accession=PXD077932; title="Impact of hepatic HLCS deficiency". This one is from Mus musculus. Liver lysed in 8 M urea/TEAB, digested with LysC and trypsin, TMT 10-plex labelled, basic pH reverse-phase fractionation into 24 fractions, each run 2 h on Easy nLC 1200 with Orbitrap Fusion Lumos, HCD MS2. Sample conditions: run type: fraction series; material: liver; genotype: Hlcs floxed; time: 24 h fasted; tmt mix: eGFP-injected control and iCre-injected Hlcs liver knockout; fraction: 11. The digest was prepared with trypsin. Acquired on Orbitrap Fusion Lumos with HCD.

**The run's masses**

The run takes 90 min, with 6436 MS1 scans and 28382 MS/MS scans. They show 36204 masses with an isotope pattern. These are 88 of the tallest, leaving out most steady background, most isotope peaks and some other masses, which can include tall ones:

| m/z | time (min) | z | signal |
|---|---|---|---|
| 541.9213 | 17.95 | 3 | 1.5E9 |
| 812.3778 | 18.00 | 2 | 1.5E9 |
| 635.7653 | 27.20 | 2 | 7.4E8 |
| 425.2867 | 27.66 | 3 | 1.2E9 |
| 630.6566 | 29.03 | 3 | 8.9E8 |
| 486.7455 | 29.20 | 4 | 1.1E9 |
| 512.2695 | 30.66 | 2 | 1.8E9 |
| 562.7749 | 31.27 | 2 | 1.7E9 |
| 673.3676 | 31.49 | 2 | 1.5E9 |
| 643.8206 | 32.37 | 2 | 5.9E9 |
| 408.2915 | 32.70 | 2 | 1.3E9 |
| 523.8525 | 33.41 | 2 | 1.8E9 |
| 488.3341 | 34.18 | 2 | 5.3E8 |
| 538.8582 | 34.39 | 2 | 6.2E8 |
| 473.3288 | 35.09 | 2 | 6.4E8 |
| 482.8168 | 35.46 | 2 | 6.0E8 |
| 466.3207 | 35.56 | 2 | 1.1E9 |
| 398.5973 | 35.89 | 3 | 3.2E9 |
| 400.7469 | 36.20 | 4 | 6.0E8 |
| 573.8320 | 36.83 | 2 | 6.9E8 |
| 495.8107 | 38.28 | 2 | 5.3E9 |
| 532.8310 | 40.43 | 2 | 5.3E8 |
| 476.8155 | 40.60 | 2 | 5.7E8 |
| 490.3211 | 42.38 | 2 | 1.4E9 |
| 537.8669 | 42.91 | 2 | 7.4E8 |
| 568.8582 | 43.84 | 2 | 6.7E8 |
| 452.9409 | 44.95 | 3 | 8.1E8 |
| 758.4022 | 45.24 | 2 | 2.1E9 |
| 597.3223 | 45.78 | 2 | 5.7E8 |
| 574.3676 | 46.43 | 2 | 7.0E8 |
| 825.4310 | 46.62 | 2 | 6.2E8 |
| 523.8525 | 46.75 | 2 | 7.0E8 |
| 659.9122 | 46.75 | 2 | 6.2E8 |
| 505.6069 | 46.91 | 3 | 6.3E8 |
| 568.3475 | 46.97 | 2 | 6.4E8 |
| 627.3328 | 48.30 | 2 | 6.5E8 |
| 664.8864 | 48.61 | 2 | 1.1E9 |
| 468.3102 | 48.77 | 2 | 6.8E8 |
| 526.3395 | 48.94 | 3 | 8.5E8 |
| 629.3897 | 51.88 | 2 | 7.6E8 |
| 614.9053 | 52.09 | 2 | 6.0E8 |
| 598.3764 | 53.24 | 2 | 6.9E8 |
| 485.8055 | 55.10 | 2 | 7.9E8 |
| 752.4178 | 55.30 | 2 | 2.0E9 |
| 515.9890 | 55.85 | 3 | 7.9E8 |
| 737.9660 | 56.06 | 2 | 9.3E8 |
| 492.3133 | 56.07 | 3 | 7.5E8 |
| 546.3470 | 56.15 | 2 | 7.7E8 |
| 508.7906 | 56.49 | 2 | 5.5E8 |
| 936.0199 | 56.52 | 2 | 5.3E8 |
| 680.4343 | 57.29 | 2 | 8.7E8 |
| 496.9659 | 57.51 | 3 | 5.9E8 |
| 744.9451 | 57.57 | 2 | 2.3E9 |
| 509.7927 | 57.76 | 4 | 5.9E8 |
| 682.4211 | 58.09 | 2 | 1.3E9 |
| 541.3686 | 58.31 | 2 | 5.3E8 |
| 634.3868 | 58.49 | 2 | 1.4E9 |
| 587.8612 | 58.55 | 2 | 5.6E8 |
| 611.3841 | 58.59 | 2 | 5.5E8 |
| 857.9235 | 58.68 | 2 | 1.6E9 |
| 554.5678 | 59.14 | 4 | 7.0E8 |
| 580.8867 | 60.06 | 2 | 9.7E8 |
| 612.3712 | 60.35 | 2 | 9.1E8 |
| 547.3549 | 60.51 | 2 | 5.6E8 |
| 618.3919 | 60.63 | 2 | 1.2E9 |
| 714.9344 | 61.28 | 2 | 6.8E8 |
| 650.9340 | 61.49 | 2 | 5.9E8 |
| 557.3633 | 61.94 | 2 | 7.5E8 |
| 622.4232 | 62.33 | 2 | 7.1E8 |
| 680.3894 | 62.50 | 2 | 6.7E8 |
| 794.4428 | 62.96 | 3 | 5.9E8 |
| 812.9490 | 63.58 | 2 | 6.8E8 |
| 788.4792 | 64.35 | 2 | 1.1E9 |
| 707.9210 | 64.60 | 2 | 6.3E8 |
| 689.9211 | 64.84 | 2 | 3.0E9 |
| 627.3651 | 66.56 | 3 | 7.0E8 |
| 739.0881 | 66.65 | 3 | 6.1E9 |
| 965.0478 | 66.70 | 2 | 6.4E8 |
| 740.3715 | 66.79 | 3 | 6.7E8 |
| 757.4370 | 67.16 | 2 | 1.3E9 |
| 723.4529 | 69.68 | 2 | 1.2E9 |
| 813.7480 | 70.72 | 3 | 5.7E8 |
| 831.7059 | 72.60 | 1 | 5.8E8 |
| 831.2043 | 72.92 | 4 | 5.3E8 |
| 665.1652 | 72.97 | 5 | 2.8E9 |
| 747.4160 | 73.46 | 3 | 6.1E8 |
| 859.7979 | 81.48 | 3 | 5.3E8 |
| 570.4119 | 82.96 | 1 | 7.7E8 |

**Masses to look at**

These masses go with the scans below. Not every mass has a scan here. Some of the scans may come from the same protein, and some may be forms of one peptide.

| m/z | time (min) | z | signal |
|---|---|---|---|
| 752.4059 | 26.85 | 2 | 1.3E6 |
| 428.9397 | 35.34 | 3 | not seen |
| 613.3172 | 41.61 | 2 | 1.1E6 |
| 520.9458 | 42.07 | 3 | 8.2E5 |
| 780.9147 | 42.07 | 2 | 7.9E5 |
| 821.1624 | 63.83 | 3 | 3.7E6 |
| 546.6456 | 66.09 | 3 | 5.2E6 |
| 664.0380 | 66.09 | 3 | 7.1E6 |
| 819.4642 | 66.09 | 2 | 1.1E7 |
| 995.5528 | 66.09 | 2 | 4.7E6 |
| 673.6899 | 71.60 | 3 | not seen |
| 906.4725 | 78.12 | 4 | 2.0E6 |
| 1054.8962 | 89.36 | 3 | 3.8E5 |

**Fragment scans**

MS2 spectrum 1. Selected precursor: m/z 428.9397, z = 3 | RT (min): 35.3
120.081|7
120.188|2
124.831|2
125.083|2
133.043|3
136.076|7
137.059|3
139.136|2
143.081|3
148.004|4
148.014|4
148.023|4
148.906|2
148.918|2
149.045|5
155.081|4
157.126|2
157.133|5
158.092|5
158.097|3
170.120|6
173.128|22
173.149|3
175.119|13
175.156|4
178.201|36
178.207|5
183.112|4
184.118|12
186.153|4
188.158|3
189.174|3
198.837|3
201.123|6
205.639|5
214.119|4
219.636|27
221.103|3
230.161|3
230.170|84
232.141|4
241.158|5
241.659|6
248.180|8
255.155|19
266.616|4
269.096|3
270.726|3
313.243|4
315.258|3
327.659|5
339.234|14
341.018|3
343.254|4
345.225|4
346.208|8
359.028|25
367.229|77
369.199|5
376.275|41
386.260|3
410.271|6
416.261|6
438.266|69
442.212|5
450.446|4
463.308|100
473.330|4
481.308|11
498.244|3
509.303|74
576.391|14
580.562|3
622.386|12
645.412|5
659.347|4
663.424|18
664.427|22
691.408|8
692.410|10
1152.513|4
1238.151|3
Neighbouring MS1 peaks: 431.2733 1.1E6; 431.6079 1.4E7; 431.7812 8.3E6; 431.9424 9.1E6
Assignments:
mz,ion
376.275,y1 +K[+229.1629]
463.308,y2 +S
576.391,y3 +L
663.424,y4 +S
367.229,b1 +[+229.1629]-H
184.118,b1 2+
438.266,b2 +A
219.636,b2 2+
509.303,b3 +A
255.155,b3 2+
622.386,b4 +L
645.412,y4-H2O
691.408,b5-H2O
346.208,b5-H2O 2+
339.234,a1
410.271,a2
481.308,a3
143.081,internal AA
173.128,internal LS-CO
183.112,internal LS-H2O
201.123,internal LS
230.170,cleaved tag
Peptide call: [+229.1629]-HAALSLSK[+229.1629]
Estimated confidence: very high
From: Integrin-linked kinase-associated serine/threonine phosphatase 2C (Ilkap, Q8R0F6)

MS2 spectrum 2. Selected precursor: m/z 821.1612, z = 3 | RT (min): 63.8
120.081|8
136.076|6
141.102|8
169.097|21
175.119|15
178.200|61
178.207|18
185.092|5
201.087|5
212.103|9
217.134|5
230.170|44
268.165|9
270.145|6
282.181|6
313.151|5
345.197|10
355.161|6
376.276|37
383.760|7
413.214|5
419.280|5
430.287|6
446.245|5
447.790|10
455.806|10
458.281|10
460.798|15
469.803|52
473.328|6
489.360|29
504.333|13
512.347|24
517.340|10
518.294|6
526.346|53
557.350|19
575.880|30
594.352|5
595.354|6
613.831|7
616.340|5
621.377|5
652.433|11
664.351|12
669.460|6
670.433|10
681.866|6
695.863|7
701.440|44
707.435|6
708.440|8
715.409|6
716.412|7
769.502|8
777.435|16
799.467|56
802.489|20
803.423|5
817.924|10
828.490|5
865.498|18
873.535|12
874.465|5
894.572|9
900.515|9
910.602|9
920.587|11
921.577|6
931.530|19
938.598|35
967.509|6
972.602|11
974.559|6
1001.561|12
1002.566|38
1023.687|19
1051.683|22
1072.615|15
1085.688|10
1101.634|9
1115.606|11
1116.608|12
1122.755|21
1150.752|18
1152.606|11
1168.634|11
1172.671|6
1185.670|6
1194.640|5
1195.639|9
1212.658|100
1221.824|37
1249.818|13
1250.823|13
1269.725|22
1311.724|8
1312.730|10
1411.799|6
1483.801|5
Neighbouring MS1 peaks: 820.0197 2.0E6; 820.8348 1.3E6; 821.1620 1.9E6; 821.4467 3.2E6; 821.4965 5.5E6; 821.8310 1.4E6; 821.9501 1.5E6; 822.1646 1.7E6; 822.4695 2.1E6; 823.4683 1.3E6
Assignments:
mz,ion
175.119,y1 +R
518.294,y4 +TIE
799.467,y7 +PAL
900.515,y8 +T
1001.561,y9 +T
1115.606,y10 +N
1212.658,y11 +P
1311.724,y12 +V
669.460,b4
383.760,b5 2+ +P
419.280,b6 2+ +A
938.598,b7 +T
469.803,b7 2+
1051.683,b8 +I
526.346,b8 2+
1150.752,b9 +V
575.880,b9 2+
1249.818,b10 +V
972.602,b17 2+
1194.640,y11-H2O
1195.639,y11-NH3
652.433,b4-NH3
920.587,b7-H2O
921.577,b7-NH3
460.798,b7-H2O 2+
517.340,b8-H2O 2+
910.602,a7
1023.687,a8
1122.755,a9
1221.824,a10
268.165,internal GIP
270.145,internal PAT
282.181,internal IPA
313.151,internal PNT
230.170,cleaved tag
1116.608,y10 13C
1250.823,b10 13C
1312.730,y12 13C
Peptide call: [+229.1629]-RLGIPATIVVPNTTPALTIER
Estimated confidence: very high
From: L-serine dehydratase/L-threonine deaminase (Sds, Q8VBT2)

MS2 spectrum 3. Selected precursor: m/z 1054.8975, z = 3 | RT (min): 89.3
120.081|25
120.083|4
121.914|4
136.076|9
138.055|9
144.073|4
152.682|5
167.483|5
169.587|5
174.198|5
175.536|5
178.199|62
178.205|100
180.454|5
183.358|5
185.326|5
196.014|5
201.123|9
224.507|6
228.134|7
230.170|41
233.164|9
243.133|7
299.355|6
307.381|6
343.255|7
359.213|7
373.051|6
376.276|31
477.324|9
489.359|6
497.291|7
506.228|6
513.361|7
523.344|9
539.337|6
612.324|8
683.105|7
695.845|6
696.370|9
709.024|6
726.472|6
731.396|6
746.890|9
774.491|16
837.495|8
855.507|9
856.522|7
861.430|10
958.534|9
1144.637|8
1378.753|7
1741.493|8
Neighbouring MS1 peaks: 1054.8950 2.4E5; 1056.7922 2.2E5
Assignments: nothing assigned
Peptide call: unidentified

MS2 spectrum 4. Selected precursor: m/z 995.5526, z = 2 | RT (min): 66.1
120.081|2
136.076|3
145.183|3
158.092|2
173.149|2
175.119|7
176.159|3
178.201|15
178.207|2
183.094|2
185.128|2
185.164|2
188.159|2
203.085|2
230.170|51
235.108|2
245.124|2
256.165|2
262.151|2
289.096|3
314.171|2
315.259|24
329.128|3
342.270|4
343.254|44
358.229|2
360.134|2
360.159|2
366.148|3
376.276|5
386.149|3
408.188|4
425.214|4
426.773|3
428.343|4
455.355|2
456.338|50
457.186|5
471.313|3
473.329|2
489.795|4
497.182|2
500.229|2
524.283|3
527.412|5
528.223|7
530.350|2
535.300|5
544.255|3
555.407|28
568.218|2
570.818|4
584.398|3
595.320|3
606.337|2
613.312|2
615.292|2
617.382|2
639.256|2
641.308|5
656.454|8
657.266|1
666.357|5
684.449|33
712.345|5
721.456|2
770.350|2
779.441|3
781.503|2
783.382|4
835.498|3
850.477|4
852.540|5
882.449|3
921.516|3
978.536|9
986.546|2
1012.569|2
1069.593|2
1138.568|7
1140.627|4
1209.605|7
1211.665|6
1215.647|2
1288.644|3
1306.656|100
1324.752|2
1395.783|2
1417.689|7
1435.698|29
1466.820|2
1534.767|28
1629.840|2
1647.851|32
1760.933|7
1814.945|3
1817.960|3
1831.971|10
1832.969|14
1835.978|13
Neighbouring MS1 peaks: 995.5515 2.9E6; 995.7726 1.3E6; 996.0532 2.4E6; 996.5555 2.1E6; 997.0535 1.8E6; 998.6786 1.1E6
Assignments:
mz,ion
175.119,y1 +R
262.151,y2 +S
425.214,y3 +Y
524.283,y4 +V
595.320,y5 +A
666.357,y6 +A
779.441,y7 +L
850.477,y8 +A
921.516,y9 +A
978.536,y10 +G
1138.568,y11 +C[+57.0215]
1209.605,y12 +A
1306.656,y13 +P
1435.698,y14 +E
1534.767,y15 +V
1647.851,y16 +L
343.254,b1 +[+229.1629]-I
456.338,b2 +L
555.407,b3 +V
684.449,b4 +E
781.503,b5 +P
852.540,b6 +A
1012.569,b7 +C[+57.0215]
1069.593,b8 +G
1140.627,b9 +A
1211.665,b10 +A
1324.752,b11 +L
1395.783,b12 +A
1466.820,b13 +A
158.092,y1-NH3
245.124,y2-NH3
408.188,y3-NH3
1288.644,y13-H2O
1417.689,y14-H2O
1629.840,y16-H2O
315.259,a1
428.343,a2
527.412,a3
656.454,a4
986.546,precursor-H2O 2+
185.128,internal AL
256.165,internal AAL
289.096,internal AC[+57.0215]G
329.128,internal PAC[+57.0215]
360.134,internal AC[+57.0215]GA
386.149,internal PAC[+57.0215]G
457.186,internal PAC[+57.0215]GA
528.223,internal PAC[+57.0215]GAA
136.076,imm. Y
230.170,cleaved tag
Peptide call: [+229.1629]-ILVEPAC[+57.0215]GAALAAVYSR
Estimated confidence: very high
From: L-serine dehydratase/L-threonine deaminase (Sds, Q8VBT2)

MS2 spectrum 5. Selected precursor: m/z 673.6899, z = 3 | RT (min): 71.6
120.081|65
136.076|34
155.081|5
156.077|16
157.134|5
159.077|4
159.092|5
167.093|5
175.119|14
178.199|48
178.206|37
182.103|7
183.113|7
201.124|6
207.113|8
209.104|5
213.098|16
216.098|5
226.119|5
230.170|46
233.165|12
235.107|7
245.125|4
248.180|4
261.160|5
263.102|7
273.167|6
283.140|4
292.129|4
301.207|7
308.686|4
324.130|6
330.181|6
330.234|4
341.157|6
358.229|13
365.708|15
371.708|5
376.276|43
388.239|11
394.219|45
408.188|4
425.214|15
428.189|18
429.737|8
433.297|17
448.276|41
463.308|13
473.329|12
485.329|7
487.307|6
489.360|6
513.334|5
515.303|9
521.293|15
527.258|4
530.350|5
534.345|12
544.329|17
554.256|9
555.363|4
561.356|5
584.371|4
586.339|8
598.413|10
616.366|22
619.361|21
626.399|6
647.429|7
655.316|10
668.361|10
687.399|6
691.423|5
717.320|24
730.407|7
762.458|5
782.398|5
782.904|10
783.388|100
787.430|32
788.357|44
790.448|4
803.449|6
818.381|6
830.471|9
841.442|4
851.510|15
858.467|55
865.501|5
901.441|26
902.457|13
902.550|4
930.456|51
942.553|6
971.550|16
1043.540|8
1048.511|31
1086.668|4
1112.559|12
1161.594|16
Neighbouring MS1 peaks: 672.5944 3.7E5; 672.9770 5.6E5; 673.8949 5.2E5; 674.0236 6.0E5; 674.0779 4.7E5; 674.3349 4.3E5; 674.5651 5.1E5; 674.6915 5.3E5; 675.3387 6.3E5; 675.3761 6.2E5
Assignments:
mz,ion
175.119,y1 +R
425.214,y3 +YS
554.256,y4 +E
717.320,y5 +Y
788.357,y6 +A
901.441,y7 +L
1048.511,y8 +F
1161.594,y9 +L
301.207,b1 +[+229.1629]-A
448.276,b2 +F
616.366,b4 +PA
730.407,b5 +N
787.430,b6 +G
858.467,b7 +A
971.550,b8 +L
245.125,y2-NH3
408.188,y3-NH3
841.442,b7-NH3
830.471,a7
283.140,internal PAN
120.081,imm. F
136.076,imm. Y
230.170,cleaved tag
Peptide call: [+229.1629]-AFPANGALFLAYEYSR
Estimated confidence: very high
From: Mitochondrial ornithine transporter 1 (Slc25a15, Q9WVD5)

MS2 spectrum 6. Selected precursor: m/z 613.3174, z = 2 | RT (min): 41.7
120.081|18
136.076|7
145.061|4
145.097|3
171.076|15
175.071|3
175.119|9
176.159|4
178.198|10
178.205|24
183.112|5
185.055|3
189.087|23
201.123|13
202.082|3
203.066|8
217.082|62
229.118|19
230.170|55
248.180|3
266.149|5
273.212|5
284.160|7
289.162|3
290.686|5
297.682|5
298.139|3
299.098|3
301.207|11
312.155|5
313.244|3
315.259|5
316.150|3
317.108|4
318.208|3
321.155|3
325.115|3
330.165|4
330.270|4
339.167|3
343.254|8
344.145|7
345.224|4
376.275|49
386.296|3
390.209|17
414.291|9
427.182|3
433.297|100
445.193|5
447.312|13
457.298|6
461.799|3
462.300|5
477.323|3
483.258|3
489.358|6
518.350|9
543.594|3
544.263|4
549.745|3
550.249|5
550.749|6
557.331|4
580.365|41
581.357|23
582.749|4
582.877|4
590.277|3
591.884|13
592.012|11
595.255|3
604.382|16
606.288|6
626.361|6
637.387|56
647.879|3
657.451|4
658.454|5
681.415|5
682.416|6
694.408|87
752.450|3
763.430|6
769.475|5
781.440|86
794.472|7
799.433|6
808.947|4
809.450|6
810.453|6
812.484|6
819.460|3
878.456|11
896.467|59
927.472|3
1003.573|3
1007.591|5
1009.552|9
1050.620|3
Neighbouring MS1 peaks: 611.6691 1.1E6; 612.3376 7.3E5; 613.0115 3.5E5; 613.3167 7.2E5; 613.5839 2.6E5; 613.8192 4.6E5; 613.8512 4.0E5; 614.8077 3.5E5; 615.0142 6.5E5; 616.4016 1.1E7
Assignments:
mz,ion
376.275,y1 +K[+229.1629]
433.297,y2 +G
580.365,y3 +F
637.387,y4 +G
694.408,y5 +G
781.440,y6 +S
896.467,y7 +D
1009.552,y8 +L
217.082,b2 +TD
330.165,b3 +L
445.193,b4 +D
763.430,y6-H2O
878.456,y7-H2O
312.155,b3-H2O
427.182,b4-H2O
189.087,a2
145.061,internal SG
175.071,internal DS-CO
185.055,internal DS-H2O
201.123,internal DL-CO
202.082,internal SGG
203.066,internal DS
229.118,internal DL
298.139,internal LDS-H2O
316.150,internal LDS
317.108,internal DSGG
344.145,internal DLD
120.081,imm. F
230.170,cleaved tag
Peptide call: TDLDSGGFGK[+229.1629]
Estimated confidence: very high
From: Receptor-interacting serine/threonine-protein kinase 1 (Ripk1, Q60855)

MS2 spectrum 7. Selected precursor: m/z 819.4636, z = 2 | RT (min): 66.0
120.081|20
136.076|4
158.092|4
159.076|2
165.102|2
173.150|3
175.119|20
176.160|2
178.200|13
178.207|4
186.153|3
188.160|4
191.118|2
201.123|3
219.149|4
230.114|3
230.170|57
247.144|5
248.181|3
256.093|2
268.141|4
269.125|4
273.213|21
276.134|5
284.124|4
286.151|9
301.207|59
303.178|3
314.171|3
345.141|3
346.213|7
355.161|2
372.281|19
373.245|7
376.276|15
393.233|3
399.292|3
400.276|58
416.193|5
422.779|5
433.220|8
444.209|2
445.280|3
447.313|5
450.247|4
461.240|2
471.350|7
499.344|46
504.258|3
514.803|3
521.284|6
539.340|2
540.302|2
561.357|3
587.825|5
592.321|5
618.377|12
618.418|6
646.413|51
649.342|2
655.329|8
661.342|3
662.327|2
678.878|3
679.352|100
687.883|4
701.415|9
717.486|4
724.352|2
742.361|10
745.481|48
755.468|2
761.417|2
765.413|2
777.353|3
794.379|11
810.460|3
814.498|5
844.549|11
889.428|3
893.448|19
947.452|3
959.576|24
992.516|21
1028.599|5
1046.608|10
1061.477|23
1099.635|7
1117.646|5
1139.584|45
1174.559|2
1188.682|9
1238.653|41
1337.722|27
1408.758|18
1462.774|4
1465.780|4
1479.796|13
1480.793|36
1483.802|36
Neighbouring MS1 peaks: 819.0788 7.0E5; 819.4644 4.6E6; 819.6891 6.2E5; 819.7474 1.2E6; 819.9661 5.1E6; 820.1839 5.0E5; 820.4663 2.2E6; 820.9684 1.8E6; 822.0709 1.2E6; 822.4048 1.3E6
Assignments:
mz,ion
175.119,y1 +R
303.178,y2 +Q
450.247,y3 +F
521.284,y4 +A
592.321,y5 +A
679.352,y6 +S
794.379,y7 +D
893.448,y8 +V
992.516,y9 +V
1139.584,y10 +F
1238.653,y11 +V
1337.722,y12 +V
301.207,b1 +[+229.1629]-A
400.276,b2 +V
499.344,b3 +V
646.413,b4 +F
745.481,b5 +V
844.549,b6 +V
959.576,b7 +D
1046.608,b8 +S
1117.646,b9 +A
1188.682,b10 +A
158.092,y1-NH3
286.151,y2-NH3
433.220,y3-NH3
504.258,y4-NH3
661.342,y6-H2O
662.327,y6-NH3
777.353,y7-NH3
1028.599,b8-H2O
1099.635,b9-H2O
273.213,a1
372.281,a2
471.350,a3
618.418,a4
717.486,a5
810.460,precursor-H2O 2+
159.076,internal SA
219.149,internal VF-CO
230.114,internal SAA
247.144,internal VF
276.134,internal FQ
314.171,internal VVD
345.141,internal DSAA
346.213,internal VVF
445.280,internal VVFV
461.240,internal FVVD
120.081,imm. F
230.170,cleaved tag
Peptide call: [+229.1629]-AVVFVVDSAAFQR
Estimated confidence: very high
From: Signal recognition particle receptor subunit beta (Srprb, P47758)
Likely also present: [+229.1629]-YFDSFGDLSSASAIM[+15.9949]GNAK[+229.1629] (3+, m/z 819.08): y1 376.276, y2 447.313, b2 540.302, y3 561.357, y4 618.377, b3 655.329, b4 742.361, y5 765.413, b5 889.428, b7 1061.477, b8 1174.559

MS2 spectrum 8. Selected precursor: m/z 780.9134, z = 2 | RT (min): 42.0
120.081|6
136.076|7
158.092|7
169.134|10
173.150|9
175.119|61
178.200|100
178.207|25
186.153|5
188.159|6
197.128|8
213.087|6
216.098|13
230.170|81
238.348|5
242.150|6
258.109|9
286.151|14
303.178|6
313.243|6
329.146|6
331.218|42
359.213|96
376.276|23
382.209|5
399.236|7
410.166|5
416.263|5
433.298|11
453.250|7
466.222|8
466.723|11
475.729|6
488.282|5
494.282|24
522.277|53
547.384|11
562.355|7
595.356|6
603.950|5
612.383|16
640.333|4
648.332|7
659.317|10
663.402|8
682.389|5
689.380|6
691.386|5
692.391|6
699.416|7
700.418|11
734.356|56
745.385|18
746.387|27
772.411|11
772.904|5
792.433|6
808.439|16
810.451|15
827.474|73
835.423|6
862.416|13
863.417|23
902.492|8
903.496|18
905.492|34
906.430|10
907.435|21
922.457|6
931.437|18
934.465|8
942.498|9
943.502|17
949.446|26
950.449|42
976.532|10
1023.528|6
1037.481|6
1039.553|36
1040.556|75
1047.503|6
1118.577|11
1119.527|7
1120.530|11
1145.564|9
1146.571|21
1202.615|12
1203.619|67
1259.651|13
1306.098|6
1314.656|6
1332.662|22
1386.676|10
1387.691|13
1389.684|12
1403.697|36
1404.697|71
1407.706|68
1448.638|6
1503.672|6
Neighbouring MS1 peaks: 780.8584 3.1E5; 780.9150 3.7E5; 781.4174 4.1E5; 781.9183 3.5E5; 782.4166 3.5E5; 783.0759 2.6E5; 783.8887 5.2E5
Assignments:
mz,ion
175.119,y1 +R
303.178,y2 +Q
416.263,y3 +L
612.383,y5 +PV
699.416,y6 +S
827.474,y7 +Q
942.498,y8 +D
1039.553,y9 +P
1202.615,y10 +Y
359.213,b1 +[+229.1629]-E
522.277,b2 +Y
734.356,b4 +PD
862.416,b5 +Q
949.446,b6 +S
1145.564,b8 +PV
158.092,y1-NH3
286.151,y2-NH3
399.236,y3-NH3
595.356,y5-NH3
682.389,y6-NH3
810.451,y7-NH3
931.437,b6-H2O
331.218,a1
494.282,a2
136.076,imm. Y
230.170,cleaved tag
Peptide call: [+229.1629]-EYPDQSPVLQR
Estimated confidence: very high
From: Receptor-interacting serine/threonine-protein kinase 1 (Ripk1, Q60855)

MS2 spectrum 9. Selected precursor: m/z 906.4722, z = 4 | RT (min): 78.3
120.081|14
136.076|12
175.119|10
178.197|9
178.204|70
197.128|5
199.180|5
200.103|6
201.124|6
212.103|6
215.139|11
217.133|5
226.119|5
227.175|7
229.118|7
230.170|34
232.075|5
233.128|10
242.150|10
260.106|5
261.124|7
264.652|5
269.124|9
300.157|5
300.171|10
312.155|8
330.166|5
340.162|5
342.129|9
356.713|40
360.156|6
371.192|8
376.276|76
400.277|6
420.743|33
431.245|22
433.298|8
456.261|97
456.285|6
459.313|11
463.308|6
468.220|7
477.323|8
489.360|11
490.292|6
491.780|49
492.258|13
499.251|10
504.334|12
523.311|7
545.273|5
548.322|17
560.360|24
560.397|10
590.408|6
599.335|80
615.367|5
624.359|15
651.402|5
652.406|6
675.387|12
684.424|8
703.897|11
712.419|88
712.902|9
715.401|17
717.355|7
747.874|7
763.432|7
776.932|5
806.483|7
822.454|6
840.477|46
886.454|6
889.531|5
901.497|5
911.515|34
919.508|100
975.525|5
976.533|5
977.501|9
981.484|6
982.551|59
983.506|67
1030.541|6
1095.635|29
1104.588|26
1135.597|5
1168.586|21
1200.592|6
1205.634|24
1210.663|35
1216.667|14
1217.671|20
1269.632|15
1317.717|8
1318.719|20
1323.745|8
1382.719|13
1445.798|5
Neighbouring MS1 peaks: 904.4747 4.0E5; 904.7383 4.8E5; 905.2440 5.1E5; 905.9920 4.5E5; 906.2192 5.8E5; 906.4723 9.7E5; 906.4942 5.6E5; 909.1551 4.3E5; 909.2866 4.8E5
Assignments:
mz,ion
376.276,y1 +K[+229.1629]
523.311,y2 +M[+15.9949]
624.359,y3 +T
886.454,y5 +FD
983.506,y6 +P
492.258,y6 2+
1168.586,y8 +GQ
1269.632,y9 +T
1382.719,y10 +L
431.245,b2 +[+229.1629]-SN
599.335,b4 +PA
712.419,b5 +I
840.477,b6 +Q
911.515,b7 +A
982.551,b8 +A
1095.635,b9 +I
1210.663,b10 +D
1323.745,b11 +L
459.313,y2-CH4SO
560.360,y3-CH4SO
675.387,y4-CH4SO
822.454,y5-CH4SO
919.508,y6-CH4SO
1104.588,y8-CH4SO
1205.634,y9-CH4SO
1318.719,y10-CH4SO
684.424,a5
200.103,internal AGA
300.157,internal AID
312.155,internal DLT-H2O
330.166,internal DLT
360.156,internal PFD
371.192,internal AAID
120.081,imm. F
230.170,cleaved tag
Peptide call: [+229.1629]-SNPAIQAAIDLTAGAAGGTAC[+57.0215]VLTGQPFDTM[+15.9949]K[+229.1629] with an M+1 precursor
Estimated confidence: very high
From: Mitochondrial ornithine transporter 1 (Slc25a15, Q9WVD5)

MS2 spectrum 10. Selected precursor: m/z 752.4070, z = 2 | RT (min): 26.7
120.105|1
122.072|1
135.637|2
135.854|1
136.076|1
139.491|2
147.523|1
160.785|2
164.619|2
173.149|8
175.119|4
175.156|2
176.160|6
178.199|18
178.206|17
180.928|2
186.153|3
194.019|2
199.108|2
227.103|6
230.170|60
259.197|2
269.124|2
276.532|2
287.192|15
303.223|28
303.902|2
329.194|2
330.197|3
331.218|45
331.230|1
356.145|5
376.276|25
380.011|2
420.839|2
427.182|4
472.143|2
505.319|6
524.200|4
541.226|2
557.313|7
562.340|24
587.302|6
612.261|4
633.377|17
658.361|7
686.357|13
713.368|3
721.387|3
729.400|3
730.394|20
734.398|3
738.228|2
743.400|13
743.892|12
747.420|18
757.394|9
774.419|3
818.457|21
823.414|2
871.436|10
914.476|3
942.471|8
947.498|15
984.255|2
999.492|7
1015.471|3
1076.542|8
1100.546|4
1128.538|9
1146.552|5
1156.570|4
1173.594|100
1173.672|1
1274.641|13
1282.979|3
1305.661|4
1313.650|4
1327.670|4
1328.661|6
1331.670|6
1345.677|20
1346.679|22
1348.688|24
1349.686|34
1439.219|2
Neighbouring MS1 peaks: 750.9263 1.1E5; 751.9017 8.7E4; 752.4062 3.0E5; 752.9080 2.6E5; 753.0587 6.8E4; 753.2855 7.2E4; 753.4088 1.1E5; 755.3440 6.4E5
Assignments:
mz,ion
376.276,y1 +K[+229.1629]
505.319,y2 +E
562.340,y3 +G
633.377,y4 +A
747.420,y5 +N
818.457,y6 +A
947.498,y7 +E
1076.542,y8 +E
1173.594,y9 +P
587.302,y9 2+
331.218,b1 +[+229.1629]-T
557.313,b3 +PE
686.357,b4 +E
757.394,b5 +A
871.436,b6 +N
942.471,b7 +A
999.492,b8 +G
1128.538,b9 +E
730.394,y5-NH3
1156.570,y9-NH3
303.223,a1
658.361,a4
729.400,a5
914.476,a7
1100.546,a9
743.400,precursor-H2O 2+
743.892,precursor-NH3 2+
199.108,internal PE-CO
227.103,internal PE
356.145,internal PEE
427.182,internal PEEA
541.226,internal PEEAN
612.261,internal PEEANA
230.170,cleaved tag
Peptide call: [+229.1629]-TPEEANAGEK[+229.1629]
Estimated confidence: very high
From: CapZ-interacting protein (Rcsd1, Q3UZA1)

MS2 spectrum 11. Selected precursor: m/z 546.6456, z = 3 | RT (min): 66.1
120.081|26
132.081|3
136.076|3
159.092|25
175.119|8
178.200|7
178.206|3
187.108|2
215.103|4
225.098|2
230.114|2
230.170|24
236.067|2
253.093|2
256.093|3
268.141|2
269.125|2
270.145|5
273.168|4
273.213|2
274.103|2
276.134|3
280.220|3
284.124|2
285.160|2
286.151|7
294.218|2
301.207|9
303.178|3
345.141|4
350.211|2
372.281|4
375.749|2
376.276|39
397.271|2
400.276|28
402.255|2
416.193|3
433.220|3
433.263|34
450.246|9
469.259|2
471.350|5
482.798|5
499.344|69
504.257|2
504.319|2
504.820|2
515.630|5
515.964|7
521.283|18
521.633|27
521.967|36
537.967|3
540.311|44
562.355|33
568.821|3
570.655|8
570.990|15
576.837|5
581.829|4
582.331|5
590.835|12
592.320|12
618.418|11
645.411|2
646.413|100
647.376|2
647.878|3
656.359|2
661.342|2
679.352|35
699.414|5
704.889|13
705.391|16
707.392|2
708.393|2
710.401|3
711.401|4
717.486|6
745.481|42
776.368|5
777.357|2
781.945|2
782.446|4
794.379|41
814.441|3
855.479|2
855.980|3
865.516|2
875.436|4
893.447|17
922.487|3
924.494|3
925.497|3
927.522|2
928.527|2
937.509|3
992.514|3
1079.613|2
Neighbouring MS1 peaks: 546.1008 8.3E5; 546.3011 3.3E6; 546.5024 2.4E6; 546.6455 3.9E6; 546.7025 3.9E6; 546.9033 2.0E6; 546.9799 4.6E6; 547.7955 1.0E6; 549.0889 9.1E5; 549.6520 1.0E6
The same neutral mass as scan 7, in a different charge state and at about the same time. Shared peaks include that scan's y2, y3, y4, y5, y6, y7, y8 and y9.
Assignments:
mz,ion
175.119,y1 +R
303.178,y2 +Q
450.246,y3 +F
521.283,y4 +A
592.320,y5 +A
679.352,y6 +S
794.379,y7 +D
893.447,y8 +V
992.514,y9 +V
301.207,b1 +[+229.1629]-A
400.276,b2 +V
499.344,b3 +V
646.413,b4 +F
745.481,b5 +V
286.151,y2-NH3
433.220,y3-NH3
504.257,y4-NH3
661.342,y6-H2O
776.368,y7-H2O
777.357,y7-NH3
875.436,y8-H2O
273.213,a1
372.281,a2
471.350,a3
618.418,a4
717.486,a5
187.108,internal VD-CO
215.103,internal VD
230.114,internal SAA
256.093,internal DSA-H2O
274.103,internal DSA
276.134,internal FQ
345.141,internal DSAA
120.081,imm. F
230.170,cleaved tag
Peptide call: [+229.1629]-AVVFVVDSAAFQR
Estimated confidence: very high
From: Signal recognition particle receptor subunit beta (Srprb, P47758)

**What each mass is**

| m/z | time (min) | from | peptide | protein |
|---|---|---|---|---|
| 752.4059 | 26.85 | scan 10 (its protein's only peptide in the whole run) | [+229.1629]-TPEEANAGEK[+229.1629] | Rcsd1 (rests on one peptide) |
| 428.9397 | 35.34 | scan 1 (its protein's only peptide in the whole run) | [+229.1629]-HAALSLSK[+229.1629] | Ilkap (rests on one peptide) |
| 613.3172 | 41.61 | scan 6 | TDLDSGGFGK[+229.1629] | Ripk1 |
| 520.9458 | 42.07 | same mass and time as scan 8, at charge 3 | [+229.1629]-EYPDQSPVLQR | Ripk1 |
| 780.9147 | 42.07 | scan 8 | [+229.1629]-EYPDQSPVLQR | Ripk1 |
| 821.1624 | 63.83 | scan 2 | [+229.1629]-RLGIPATIVVPNTTPALTIER | Sds |
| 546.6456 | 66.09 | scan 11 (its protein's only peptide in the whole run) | [+229.1629]-AVVFVVDSAAFQR | Srprb (rests on one peptide) |
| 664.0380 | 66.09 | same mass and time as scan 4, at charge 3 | [+229.1629]-ILVEPAC[+57.0215]GAALAAVYSR | Sds |
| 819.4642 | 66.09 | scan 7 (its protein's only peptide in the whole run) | [+229.1629]-AVVFVVDSAAFQR | Srprb (rests on one peptide) |
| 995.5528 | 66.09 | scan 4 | [+229.1629]-ILVEPAC[+57.0215]GAALAAVYSR | Sds |
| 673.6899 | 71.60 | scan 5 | [+229.1629]-AFPANGALFLAYEYSR | Slc25a15 |
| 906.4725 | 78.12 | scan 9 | [+229.1629]-SNPAIQAAIDLTAGAAGGTAC[+57.0215]VLTGQPFDTM[+15.9949]K[+229.1629] with an M+1 precursor | Slc25a15 |
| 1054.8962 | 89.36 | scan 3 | not assigned | - |

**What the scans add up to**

- Scans 2 and 4: 2 peptides of L-serine dehydratase/L-threonine deaminase (Sds, Q8VBT2). These scans cover residues 78-98 and 264-280 of its 327 residues.
- Scans 5 and 9: 2 peptides of Mitochondrial ornithine transporter 1 (Slc25a15, Q9WVD5). These scans cover residues 3-34 and 276-291 of its 301 residues.
- Scans 6 and 8: 2 peptides of Receptor-interacting serine/threonine-protein kinase 1 (Ripk1, Q60855). These scans cover residues 21-30 and 308-318 of its 656 residues.